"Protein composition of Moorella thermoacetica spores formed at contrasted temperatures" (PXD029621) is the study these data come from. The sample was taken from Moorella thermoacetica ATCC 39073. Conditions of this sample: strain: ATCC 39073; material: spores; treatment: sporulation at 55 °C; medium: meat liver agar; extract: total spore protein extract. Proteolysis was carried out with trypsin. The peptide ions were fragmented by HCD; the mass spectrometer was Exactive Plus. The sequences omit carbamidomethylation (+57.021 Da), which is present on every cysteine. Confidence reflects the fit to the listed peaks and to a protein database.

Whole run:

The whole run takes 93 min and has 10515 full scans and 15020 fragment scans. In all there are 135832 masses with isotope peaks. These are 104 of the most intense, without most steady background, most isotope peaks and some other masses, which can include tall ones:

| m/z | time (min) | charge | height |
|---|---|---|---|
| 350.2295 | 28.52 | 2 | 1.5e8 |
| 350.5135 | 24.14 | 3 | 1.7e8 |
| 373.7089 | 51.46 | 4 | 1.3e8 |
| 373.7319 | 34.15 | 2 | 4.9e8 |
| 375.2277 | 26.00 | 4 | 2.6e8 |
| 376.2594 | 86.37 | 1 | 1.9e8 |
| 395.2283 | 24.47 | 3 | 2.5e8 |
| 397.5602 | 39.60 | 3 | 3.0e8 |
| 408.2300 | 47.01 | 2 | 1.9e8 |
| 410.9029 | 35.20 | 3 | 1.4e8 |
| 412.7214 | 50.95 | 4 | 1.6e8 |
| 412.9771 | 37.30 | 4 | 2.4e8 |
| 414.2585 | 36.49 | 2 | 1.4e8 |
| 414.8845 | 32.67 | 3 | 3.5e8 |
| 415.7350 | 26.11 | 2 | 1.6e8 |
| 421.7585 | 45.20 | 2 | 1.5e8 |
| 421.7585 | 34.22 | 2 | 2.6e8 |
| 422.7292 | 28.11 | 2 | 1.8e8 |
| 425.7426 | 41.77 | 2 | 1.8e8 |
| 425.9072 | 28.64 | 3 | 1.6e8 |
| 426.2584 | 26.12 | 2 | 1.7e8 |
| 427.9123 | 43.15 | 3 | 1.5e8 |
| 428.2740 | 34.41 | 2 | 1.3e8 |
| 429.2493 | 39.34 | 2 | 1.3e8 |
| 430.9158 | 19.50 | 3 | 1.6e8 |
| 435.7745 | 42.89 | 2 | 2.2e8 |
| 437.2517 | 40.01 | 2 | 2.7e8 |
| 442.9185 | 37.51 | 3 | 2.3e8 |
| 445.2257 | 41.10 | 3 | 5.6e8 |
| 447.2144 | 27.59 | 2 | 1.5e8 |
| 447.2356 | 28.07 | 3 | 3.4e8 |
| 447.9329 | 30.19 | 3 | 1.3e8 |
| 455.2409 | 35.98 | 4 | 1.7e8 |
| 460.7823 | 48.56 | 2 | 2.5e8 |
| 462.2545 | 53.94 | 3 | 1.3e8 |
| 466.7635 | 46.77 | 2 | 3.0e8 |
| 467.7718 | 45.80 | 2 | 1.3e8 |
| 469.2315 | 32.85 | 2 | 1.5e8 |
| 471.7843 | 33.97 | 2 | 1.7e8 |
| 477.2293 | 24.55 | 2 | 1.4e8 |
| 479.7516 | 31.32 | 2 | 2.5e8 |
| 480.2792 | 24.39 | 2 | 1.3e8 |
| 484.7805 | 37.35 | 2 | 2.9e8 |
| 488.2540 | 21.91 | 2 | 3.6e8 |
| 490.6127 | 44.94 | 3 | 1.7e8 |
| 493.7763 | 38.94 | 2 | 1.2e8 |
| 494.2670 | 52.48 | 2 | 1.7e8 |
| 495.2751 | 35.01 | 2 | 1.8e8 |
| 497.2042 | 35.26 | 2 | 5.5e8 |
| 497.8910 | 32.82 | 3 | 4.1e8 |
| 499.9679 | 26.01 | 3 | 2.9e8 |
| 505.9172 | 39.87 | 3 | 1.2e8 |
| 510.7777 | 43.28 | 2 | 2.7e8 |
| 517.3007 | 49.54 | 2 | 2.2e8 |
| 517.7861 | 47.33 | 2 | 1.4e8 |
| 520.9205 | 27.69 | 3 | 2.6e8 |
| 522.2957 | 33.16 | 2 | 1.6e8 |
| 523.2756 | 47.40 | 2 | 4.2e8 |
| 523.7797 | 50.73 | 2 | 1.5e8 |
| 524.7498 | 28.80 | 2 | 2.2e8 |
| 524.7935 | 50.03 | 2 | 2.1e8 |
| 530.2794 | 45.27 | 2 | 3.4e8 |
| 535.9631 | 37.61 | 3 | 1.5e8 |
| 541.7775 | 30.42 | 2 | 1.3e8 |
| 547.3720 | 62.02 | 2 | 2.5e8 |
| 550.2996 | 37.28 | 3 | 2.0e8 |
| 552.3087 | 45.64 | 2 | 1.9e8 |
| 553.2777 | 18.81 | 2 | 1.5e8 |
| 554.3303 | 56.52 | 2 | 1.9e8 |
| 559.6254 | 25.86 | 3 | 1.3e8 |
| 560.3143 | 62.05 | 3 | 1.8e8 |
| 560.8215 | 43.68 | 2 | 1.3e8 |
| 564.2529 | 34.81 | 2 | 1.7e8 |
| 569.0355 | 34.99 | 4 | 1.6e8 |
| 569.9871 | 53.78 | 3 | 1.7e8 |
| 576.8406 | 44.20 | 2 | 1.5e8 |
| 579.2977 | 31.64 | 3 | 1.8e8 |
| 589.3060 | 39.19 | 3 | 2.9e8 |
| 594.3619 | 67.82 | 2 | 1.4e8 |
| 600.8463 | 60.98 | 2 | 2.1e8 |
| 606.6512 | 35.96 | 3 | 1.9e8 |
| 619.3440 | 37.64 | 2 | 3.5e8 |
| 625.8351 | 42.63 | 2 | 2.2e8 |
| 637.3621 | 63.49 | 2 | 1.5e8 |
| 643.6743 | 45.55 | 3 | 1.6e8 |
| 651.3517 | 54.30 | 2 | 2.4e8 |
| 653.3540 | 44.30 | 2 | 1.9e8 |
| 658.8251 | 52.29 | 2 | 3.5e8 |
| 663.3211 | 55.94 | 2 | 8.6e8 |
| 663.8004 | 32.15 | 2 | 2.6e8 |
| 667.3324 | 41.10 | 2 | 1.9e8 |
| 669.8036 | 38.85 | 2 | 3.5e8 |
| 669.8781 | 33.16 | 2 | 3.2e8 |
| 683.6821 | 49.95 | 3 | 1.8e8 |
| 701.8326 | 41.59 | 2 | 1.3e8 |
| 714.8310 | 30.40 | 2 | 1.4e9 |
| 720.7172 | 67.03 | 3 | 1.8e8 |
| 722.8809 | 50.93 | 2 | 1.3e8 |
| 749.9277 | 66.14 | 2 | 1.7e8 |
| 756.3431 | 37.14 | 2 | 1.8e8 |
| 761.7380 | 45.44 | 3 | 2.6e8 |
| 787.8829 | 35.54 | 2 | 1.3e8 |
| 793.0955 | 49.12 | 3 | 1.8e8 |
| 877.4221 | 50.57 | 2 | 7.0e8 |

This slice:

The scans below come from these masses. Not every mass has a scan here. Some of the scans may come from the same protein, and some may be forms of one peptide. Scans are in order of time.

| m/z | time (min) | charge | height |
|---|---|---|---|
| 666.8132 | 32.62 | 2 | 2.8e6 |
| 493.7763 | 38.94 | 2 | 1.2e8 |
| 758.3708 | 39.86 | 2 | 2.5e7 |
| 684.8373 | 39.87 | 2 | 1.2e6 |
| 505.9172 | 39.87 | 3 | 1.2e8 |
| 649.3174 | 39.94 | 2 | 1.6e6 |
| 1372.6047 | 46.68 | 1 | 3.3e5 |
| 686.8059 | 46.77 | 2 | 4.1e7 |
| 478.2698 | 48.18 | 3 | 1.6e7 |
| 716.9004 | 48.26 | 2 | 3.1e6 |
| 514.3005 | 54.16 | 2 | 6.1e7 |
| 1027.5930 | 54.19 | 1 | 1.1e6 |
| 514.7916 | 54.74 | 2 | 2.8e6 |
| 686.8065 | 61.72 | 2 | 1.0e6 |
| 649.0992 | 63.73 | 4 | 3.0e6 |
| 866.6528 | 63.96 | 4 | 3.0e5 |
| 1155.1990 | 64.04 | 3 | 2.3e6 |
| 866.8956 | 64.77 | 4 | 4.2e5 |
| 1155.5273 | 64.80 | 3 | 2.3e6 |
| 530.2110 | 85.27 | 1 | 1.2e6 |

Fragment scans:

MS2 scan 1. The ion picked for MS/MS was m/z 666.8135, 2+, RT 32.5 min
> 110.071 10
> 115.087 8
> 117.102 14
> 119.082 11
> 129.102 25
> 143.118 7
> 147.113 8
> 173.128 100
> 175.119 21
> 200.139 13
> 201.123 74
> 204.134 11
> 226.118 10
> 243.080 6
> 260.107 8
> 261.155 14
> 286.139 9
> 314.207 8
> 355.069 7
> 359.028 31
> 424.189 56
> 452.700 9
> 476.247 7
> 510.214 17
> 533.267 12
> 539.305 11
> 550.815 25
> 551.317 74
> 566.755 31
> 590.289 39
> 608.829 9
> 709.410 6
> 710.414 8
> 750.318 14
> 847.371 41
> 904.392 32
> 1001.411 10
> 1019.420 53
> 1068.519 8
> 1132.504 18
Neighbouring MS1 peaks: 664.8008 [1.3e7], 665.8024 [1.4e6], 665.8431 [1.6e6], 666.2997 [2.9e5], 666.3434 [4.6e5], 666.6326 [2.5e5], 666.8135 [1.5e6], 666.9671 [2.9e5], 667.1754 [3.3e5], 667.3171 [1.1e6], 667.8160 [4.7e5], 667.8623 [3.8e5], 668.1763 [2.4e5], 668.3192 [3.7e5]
Top hit: SILN(+0.98)GPCGGSQGGK (prob. 99%)
Marked peaks: 129.102 is y1-H2O | 147.113 is y1 | 173.128 is a2 | 201.123 is b2 | 204.134 is y2 | 261.155 is y3 | 286.139 is internal LN(+0.98)G | 314.207 is b3 | 424.189 is y9++ | 452.700 is y10++ | 476.247 is y5 | 510.214 is y11++ | 533.267 is y6 | 566.755 is y12++ | 590.289 is y7 | 750.318 is y8 | 847.371 is y9 | 904.392 is y10 | 1001.411 is y11-H2O | 1019.420 is y11 | 1132.504 is y12

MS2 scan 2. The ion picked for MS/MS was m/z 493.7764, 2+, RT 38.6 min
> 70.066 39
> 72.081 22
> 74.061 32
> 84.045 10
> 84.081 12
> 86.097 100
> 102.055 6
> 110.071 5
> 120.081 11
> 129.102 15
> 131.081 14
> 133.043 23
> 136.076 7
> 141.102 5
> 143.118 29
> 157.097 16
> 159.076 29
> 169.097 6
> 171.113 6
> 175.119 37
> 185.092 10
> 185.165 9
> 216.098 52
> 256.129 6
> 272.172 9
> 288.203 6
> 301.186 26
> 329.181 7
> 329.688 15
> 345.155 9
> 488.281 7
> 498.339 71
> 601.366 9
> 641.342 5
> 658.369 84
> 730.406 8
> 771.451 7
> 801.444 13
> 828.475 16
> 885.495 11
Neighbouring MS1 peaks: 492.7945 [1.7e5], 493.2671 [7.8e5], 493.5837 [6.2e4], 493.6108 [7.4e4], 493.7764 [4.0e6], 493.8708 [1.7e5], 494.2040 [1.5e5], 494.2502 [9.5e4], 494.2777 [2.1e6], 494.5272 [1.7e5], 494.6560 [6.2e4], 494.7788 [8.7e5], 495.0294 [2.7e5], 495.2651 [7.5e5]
Top hit: TGGICPIIR (prob. 99%)
Marked peaks: 70.066 is imm. P | 74.061 is a1 | 86.097 is imm. L/I | 131.081 is a2 | 133.043 is imm. C(cam) | 143.118 is internal GI-CO | 159.076 is b2 | 171.113 is internal GI | 175.119 is y1 | 216.098 is b3 | 288.203 is y2 | 301.186 is a4 | 329.181 is b4 | 329.688 is y5++ | 498.339 is y4 | 641.342 is y5-NH3 | 658.369 is y5 | 771.451 is y6 | 828.475 is y7 | 885.495 is y8

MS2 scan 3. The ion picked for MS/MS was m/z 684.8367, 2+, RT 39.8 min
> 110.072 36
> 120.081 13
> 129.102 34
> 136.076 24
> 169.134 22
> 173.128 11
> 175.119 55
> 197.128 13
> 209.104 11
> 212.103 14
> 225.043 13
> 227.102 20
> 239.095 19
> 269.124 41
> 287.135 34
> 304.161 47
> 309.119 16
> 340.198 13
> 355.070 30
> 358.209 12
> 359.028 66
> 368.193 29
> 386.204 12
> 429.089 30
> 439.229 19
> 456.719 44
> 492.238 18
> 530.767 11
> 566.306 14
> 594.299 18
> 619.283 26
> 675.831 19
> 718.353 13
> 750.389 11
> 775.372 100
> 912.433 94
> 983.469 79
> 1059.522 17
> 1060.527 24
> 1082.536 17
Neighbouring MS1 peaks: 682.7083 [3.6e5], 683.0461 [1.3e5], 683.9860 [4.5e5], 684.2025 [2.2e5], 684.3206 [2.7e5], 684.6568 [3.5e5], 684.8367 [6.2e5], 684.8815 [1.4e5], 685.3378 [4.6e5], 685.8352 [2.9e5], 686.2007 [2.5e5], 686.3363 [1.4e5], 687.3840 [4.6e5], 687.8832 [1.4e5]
Top hit: AGGTVAHGVWEER (prob. 99%)
Marked peaks: 110.072 is imm. H | 175.119 is y1 | 209.104 is internal AH | 269.124 is b4-H2O | 287.135 is b4 | 304.161 is y2 | 358.209 is a5 | 368.193 is b5-H2O | 386.204 is b5 | 439.229 is b6-H2O | 456.719 is y7++ | 492.238 is y8++ | 566.306 is a7 | 594.299 is b7 | 619.283 is y4 | 675.831 is p-H2O++ | 718.353 is y5 | 750.389 is b9 | 775.372 is y6 | 912.433 is y7 | 983.469 is y8 | 1082.536 is y9

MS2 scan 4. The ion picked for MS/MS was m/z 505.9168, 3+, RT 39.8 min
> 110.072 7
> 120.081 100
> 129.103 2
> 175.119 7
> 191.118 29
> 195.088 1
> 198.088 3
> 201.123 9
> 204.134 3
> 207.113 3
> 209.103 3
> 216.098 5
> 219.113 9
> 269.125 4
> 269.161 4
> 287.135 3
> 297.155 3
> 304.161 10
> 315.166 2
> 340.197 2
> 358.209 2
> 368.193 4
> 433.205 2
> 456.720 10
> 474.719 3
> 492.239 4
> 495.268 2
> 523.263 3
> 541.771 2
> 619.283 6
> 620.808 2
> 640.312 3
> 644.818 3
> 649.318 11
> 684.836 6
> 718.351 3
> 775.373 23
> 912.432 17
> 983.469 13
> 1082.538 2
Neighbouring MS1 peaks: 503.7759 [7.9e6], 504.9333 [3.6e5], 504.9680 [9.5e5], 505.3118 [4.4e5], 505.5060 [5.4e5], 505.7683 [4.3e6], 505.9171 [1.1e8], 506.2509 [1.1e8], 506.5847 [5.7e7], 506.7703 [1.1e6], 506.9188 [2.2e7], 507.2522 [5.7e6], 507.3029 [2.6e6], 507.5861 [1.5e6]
Relative to scan 3, this peptide measures about 147.07 Da heavier. The two peak together, so the shorter may have broken off the longer in the ion source. Recurring here: that scan's y4, y5, y6, y7, y7++, y8, y8++ and y9.
Top hit: FAGGTVAHGVWEER (prob. 99%)
Marked peaks: 110.072 is imm. H | 120.081 is imm. F | 175.119 is y1 | 191.118 is a2 | 195.088 is internal HG | 198.088 is internal GGT-H2O | 201.123 is internal TV | 209.103 is internal AH | 216.098 is internal GGT | 219.113 is b2 | 287.135 is y2-NH3 | 304.161 is y2 | 315.166 is internal GGTV | 433.205 is y3 | 456.720 is y7++ | 492.239 is y8++ | 541.771 is y9++ | 619.283 is y4 | 620.808 is y11++ | 640.312 is y12-H2O++ | 649.318 is y12++ | 684.836 is y13++ | 718.351 is y5 | 775.373 is y6 | 912.432 is y7 | 983.469 is y8 | 1082.538 is y9

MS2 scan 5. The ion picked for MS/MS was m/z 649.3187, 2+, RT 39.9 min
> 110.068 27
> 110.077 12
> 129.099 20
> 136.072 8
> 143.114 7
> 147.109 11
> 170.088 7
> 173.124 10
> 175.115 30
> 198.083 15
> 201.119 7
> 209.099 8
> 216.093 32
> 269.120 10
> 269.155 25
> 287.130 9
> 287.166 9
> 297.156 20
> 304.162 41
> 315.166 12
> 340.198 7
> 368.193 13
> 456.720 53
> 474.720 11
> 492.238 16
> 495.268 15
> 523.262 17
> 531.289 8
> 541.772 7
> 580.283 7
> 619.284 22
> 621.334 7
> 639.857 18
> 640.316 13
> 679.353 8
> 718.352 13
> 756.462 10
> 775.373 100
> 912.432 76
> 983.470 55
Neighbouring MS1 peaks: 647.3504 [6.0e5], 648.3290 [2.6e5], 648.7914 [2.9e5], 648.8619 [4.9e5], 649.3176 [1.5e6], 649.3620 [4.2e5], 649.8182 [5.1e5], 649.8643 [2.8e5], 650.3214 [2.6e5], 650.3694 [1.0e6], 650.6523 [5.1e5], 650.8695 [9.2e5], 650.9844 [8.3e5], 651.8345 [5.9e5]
Relative to scan 3, this peptide measures about 71.04 Da lighter. Shared peaks include that scan's y2, y4, y5, y6, y7, y7++, y8 and y8++. Shifted by that mass: scan 3's b5 to 315.166 (b4 here), b7 to 523.262 (b6 here), b9 to 679.353 (b8 here).
Top hit: GGTVAHGVWEER (prob. 99%)
Marked peaks: 297.156 is b4-H2O | 304.162 is y2 | 315.166 is b4 | 368.193 is b5-H2O | 456.720 is y7++ | 492.238 is y8++ | 495.268 is a6 | 523.262 is b6 | 541.772 is y9++ | 580.283 is b7 | 619.284 is y4 | 640.316 is p-H2O++ | 679.353 is b8 | 718.352 is y5 | 775.373 is y6 | 912.432 is y7 | 983.470 is y8

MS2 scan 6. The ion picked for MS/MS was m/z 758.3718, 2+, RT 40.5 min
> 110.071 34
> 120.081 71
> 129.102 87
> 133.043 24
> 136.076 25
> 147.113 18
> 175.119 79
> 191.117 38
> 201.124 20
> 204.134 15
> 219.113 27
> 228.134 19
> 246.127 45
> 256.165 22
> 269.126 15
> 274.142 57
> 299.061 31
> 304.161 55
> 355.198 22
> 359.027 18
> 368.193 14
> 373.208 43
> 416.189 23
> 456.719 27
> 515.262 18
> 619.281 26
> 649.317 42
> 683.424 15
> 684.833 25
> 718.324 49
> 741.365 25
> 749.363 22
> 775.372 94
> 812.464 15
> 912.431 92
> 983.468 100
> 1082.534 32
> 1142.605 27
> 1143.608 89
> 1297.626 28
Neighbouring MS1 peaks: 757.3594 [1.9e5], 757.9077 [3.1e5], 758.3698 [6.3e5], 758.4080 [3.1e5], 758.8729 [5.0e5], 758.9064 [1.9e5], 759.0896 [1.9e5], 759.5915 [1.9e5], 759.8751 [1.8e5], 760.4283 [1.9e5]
Same neutral mass as scan 4, in a different charge state. Recurring here: scan 4's y4, y6, y7, y7++, y8, y9, y12++ and y13++.
Top hit: FAGGTVAHGVWEER (prob. 99%)
Marked peaks: 110.071 is imm. H | 120.081 is imm. F | 175.119 is y1 | 191.117 is a2 | 201.124 is internal TV | 219.113 is b2 | 304.161 is y2 | 416.189 is b5-H2O | 456.719 is y7++ | 515.262 is b6-H2O | 619.281 is y4 | 649.317 is y12++ | 684.833 is y13++ | 741.365 is b8 | 749.363 is p-H2O++ | 775.372 is y6 | 912.431 is y7 | 983.468 is y8 | 1082.534 is y9 | 1297.626 is y12

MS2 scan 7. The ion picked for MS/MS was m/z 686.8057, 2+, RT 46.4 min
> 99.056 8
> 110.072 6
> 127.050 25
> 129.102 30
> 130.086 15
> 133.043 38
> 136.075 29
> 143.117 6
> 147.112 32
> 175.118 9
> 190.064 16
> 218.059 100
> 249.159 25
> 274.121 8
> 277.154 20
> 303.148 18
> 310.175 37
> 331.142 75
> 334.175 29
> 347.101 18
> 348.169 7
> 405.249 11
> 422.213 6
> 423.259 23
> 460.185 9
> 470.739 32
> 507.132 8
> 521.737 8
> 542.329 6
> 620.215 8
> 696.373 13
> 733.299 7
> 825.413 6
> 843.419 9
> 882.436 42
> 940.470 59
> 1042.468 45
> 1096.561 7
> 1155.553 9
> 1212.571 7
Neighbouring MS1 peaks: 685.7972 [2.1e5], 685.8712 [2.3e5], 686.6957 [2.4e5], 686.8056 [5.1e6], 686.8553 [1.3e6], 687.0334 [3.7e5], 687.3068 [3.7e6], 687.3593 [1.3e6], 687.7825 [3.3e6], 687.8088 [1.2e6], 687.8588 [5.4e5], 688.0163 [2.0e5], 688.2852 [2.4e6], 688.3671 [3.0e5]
Top hit: CGLCGECILYK (prob. 99%)
Marked peaks: 129.102 is y1-H2O | 130.086 is y1-NH3 | 133.043 is a1 | 136.075 is imm. Y | 147.112 is y1 | 190.064 is a2 | 218.059 is b2 | 274.121 is internal LC | 303.148 is a3 | 310.175 is y2 | 331.142 is b3 | 347.101 is internal CGE | 405.249 is y3-H2O | 423.259 is y3 | 460.185 is internal LCGE | 507.132 is internal CGEC | 521.737 is y8++ | 696.373 is y5 | 825.413 is y6 | 882.436 is y7 | 1042.468 is y8 | 1155.553 is y9 | 1212.571 is y10
Probable co-eluting peptide: LYGVPPAEIEER, charge 2, m/z 686.86; its peaks: 175.118 is y1 | 277.154 is b2 | 334.175 is b3 | 843.419 is y7 | 940.470 is y8 | 1096.561 is y10

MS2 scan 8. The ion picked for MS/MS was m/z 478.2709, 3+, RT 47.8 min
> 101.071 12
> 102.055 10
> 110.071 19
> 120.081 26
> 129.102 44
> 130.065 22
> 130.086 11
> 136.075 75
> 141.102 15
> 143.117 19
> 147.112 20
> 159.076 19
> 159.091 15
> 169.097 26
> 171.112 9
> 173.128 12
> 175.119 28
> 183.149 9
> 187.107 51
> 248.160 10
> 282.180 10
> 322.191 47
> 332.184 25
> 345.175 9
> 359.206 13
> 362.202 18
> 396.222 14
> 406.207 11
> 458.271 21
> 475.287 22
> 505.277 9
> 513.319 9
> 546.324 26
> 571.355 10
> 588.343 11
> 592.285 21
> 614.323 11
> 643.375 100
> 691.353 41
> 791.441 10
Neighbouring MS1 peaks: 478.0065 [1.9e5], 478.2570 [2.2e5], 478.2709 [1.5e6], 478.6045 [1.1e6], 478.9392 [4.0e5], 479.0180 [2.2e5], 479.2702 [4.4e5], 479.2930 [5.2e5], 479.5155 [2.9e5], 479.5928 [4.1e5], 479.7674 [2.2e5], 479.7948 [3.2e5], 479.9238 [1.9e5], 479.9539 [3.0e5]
Top hit: YNKWVVPALNTK (prob. 99%)
Marked peaks: 129.102 is y1-H2O | 130.086 is y1-NH3 | 136.075 is imm. Y | 141.102 is internal PA-CO | 147.112 is y1 | 159.091 is imm. W | 169.097 is internal PA | 248.160 is y2 | 282.180 is internal PAL | 322.191 is y6++ | 345.175 is y3-NH3 | 362.202 is y3 | 396.222 is internal PALN | 406.207 is b3 | 475.287 is y4 | 513.319 is internal KWVV | 546.324 is y5 | 592.285 is b4 | 643.375 is y6 | 691.353 is b5

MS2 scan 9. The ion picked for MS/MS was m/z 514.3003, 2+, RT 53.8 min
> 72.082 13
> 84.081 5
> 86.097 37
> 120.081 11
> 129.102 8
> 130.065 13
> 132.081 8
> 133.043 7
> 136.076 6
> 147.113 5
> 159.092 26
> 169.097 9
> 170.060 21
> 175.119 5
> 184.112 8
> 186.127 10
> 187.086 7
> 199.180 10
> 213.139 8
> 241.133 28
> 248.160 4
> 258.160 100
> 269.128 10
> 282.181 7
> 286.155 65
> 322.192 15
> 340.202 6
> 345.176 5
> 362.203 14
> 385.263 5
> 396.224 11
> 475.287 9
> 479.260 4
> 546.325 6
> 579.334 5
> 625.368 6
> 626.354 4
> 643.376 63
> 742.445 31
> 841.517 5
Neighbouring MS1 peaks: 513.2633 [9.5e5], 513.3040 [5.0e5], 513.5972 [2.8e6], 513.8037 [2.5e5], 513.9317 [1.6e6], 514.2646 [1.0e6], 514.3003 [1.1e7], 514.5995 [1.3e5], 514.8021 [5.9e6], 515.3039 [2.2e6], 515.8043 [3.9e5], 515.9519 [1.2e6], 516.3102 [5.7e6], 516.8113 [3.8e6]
Relative to scan 8, the neutral mass is about 405.20 Da lighter. Shared peaks include scan 8's y1, y2, y3, y4, y5, y6 and y6++. Shifted by that mass: that scan's b5 to 286.155 (b2 here).
Top hit: WVVPALNTK (prob. 99%)
Marked peaks: 72.082 is imm. V | 84.081 is imm. K-NH3 | 86.097 is imm. L/I | 129.102 is y1-H2O | 147.113 is y1 | 159.092 is imm. W | 169.097 is internal PA | 248.160 is y2 | 258.160 is a2 | 282.181 is internal PAL | 286.155 is b2 | 322.192 is y6++ | 345.176 is y3-NH3 | 362.203 is y3 | 396.224 is internal PALN | 475.287 is y4 | 546.325 is y5 | 625.368 is y6-H2O | 626.354 is y6-NH3 | 643.376 is y6 | 742.445 is y7 | 841.517 is y8

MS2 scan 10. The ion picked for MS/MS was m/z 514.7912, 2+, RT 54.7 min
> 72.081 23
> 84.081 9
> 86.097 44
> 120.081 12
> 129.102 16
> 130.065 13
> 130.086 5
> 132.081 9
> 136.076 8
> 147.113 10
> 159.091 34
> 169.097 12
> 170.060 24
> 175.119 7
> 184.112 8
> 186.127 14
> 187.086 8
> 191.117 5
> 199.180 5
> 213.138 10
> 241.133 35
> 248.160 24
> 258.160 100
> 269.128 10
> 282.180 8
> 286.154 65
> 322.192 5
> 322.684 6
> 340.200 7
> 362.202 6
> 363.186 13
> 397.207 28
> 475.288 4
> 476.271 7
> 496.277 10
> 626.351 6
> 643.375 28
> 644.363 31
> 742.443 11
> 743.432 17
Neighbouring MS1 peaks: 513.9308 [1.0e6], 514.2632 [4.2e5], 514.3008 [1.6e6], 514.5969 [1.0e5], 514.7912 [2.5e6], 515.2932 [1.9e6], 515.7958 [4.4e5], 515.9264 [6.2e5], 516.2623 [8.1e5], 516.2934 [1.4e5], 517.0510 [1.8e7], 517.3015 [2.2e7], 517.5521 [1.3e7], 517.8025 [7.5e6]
Compared with scan 9, the neutral mass is about 0.98 Da heavier. The peaks in common include that scan's b2, y1 and y2. Shifted by that mass, divided by the ion's charge: scan 9's y3 to 363.186, y4 to 476.271, y6 to 644.363, y6++ to 322.684, y7 to 743.432.
Top hit: WVVPALN(+0.98)TK (prob. 95%)
Marked peaks: 72.081 is imm. V | 84.081 is imm. K-NH3 | 86.097 is imm. L/I | 129.102 is y1-H2O | 130.086 is y1-NH3 | 147.113 is y1 | 159.091 is imm. W | 169.097 is internal PA | 248.160 is y2 | 258.160 is a2 | 282.180 is internal PAL | 286.154 is b2 | 322.684 is y6++ | 363.186 is y3 | 397.207 is internal PALN(+0.98) | 476.271 is y4 | 626.351 is y6-H2O | 644.363 is y6 | 743.432 is y7

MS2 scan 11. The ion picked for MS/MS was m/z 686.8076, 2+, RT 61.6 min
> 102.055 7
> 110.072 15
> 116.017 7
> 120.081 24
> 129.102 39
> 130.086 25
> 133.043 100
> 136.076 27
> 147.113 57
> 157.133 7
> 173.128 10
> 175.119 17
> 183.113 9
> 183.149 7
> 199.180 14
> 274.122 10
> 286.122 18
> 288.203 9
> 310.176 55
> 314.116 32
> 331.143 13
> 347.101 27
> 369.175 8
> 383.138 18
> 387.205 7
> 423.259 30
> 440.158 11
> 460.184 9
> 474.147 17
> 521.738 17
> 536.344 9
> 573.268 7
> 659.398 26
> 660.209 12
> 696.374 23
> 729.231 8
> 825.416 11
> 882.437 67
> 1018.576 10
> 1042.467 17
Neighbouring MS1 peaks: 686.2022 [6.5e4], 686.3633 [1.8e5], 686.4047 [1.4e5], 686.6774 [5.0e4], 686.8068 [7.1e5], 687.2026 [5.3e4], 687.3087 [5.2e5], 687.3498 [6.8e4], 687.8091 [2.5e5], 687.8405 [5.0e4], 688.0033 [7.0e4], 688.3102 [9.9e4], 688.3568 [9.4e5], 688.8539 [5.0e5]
Same precursor as scan 7, but 15 min later. Recurring here: scan 7's y1, y2, y3, y5, y6, y7, y8 and y8++.
Top hit: CGLCGECILYK (prob. 99%)
Marked peaks: 102.055 is imm. E | 129.102 is y1-H2O | 130.086 is y1-NH3 | 133.043 is a1 | 136.076 is imm. Y | 147.113 is y1 | 274.122 is internal LC | 310.176 is y2 | 331.143 is b3 | 347.101 is internal CGE | 387.205 is internal CIL | 423.259 is y3 | 460.184 is internal LCGE | 521.738 is y8++ | 536.344 is y4 | 696.374 is y5 | 825.416 is y6 | 882.437 is y7 | 1042.467 is y8

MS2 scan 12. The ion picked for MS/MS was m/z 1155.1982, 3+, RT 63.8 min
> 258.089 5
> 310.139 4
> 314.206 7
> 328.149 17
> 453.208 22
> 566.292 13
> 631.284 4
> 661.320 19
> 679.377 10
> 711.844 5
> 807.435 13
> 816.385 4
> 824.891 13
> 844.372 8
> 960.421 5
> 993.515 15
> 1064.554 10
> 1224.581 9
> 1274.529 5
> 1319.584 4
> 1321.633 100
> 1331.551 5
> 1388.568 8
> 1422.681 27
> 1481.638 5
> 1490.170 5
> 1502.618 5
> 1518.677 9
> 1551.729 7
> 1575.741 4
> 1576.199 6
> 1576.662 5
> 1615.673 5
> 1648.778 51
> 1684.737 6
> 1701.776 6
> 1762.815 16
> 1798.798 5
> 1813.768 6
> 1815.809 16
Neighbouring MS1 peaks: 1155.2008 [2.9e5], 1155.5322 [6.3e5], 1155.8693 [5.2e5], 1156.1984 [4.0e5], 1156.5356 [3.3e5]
Top hit: SILNGPCGGSQGGKCEVNPETPCAWQLIYDR (prob. 99%)
Marked peaks: 258.089 is internal PC | 310.139 is internal PET-H2O | 314.206 is b3 | 328.149 is internal PET | 453.208 is y3 | 566.292 is y4 | 661.320 is y10++ | 679.377 is y5 | 711.844 is y11++ | 807.435 is y6 | 816.385 is y13-NH3++ | 824.891 is y13++ | 993.515 is y7 | 1064.554 is y8 | 1224.581 is y9 | 1321.633 is y10 | 1422.681 is y11 | 1481.638 is y26-NH3++ | 1490.170 is y26++ | 1518.677 is y27++ | 1551.729 is y12 | 1648.778 is y13 | 1684.737 is b17-NH3 | 1701.776 is b17 | 1762.815 is y14 | 1815.809 is b18

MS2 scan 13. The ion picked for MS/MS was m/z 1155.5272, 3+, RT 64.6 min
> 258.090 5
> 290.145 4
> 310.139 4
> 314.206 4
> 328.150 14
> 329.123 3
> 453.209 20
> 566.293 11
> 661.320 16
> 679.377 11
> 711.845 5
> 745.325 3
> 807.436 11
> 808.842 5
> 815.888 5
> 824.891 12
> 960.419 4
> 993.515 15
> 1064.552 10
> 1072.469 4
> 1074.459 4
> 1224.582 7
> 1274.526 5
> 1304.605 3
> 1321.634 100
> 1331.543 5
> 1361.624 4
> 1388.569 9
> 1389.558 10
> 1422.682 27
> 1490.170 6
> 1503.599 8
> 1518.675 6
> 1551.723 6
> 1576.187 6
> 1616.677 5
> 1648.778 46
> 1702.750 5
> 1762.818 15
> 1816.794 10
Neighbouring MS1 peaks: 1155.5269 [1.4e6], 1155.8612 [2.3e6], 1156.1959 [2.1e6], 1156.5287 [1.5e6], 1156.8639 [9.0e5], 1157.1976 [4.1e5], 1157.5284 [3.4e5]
Compared with scan 12, the neutral mass is about 0.99 Da heavier. The peaks in common include that scan's y11, y11++, y12, y13, y13++, y14, y26++ and y27++. Moved by the same mass: scan 12's b17 to 1702.750, b18 to 1816.794.
Top hit: SILN(+0.98)GPCGGSQGGKCEVNPETPCAWQLIYDR (prob. 99%)
Marked peaks: 258.090 is internal PC | 290.145 is y2 | 310.139 is internal PET-H2O | 314.206 is b3 | 328.150 is internal PET | 453.209 is y3 | 566.293 is y4 | 661.320 is y10++ | 679.377 is y5 | 711.845 is y11++ | 807.436 is y6 | 815.888 is y13-H2O++ | 824.891 is y13++ | 993.515 is y7 | 1064.552 is y8 | 1072.469 is b11 | 1224.582 is y9 | 1304.605 is y22++ | 1321.634 is y10 | 1361.624 is y24++ | 1422.682 is y11 | 1490.170 is y26++ | 1518.675 is y27++ | 1551.723 is y12 | 1576.187 is y28++ | 1648.778 is y13 | 1702.750 is b17 | 1762.818 is y14 | 1816.794 is b18

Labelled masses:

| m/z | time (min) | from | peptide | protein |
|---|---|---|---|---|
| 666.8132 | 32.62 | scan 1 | SILN(+0.98)GPCGGSQGGK | Zinc-finger protein (Q2RJ83) |
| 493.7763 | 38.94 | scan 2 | TGGICPIIR | Zinc-finger protein (Q2RJ83) |
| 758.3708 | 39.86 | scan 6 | FAGGTVAHGVWEER | Zinc-finger protein (Q2RJ83) |
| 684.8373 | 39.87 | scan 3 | AGGTVAHGVWEER | Zinc-finger protein (Q2RJ83) |
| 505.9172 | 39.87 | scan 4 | FAGGTVAHGVWEER | Zinc-finger protein (Q2RJ83) |
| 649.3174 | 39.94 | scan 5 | GGTVAHGVWEER | Zinc-finger protein (Q2RJ83) |
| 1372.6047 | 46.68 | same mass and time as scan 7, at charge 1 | CGLCGECILYK | Zinc-finger protein (Q2RJ83) |
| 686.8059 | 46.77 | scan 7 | CGLCGECILYK | Zinc-finger protein (Q2RJ83) |
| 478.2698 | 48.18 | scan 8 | YNKWVVPALNTK | Zinc-finger protein (Q2RJ83) |
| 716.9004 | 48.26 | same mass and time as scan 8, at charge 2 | YNKWVVPALNTK | Zinc-finger protein (Q2RJ83) |
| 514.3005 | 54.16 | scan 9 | WVVPALNTK | Zinc-finger protein (Q2RJ83) |
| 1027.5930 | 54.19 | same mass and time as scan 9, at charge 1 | WVVPALNTK | Zinc-finger protein (Q2RJ83) |
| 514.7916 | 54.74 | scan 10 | WVVPALN(+0.98)TK | Zinc-finger protein (Q2RJ83) |
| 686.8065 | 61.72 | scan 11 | CGLCGECILYK | Zinc-finger protein (Q2RJ83) |
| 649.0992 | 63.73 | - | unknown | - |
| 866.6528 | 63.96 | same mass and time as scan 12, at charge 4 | SILNGPCGGSQGGKCEVNPETPCAWQLIYDR | Zinc-finger protein (Q2RJ83) |
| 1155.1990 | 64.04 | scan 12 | SILNGPCGGSQGGKCEVNPETPCAWQLIYDR | Zinc-finger protein (Q2RJ83) |
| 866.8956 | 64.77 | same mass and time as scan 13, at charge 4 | SILN(+0.98)GPCGGSQGGKCEVNPETPCAWQLIYDR | Zinc-finger protein (Q2RJ83) |
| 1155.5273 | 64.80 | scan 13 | SILN(+0.98)GPCGGSQGGKCEVNPETPCAWQLIYDR | Zinc-finger protein (Q2RJ83) |
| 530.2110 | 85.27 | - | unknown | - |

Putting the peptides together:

- Scans 1, 2, 3, 4, 5, 6, 7, 8, 9, 10, 11, 12 and 13: 9 peptides of Zinc-finger protein (Moth_1192, Q2RJ83). These scans cover residues 106-151 and 155-185 of its 224 residues.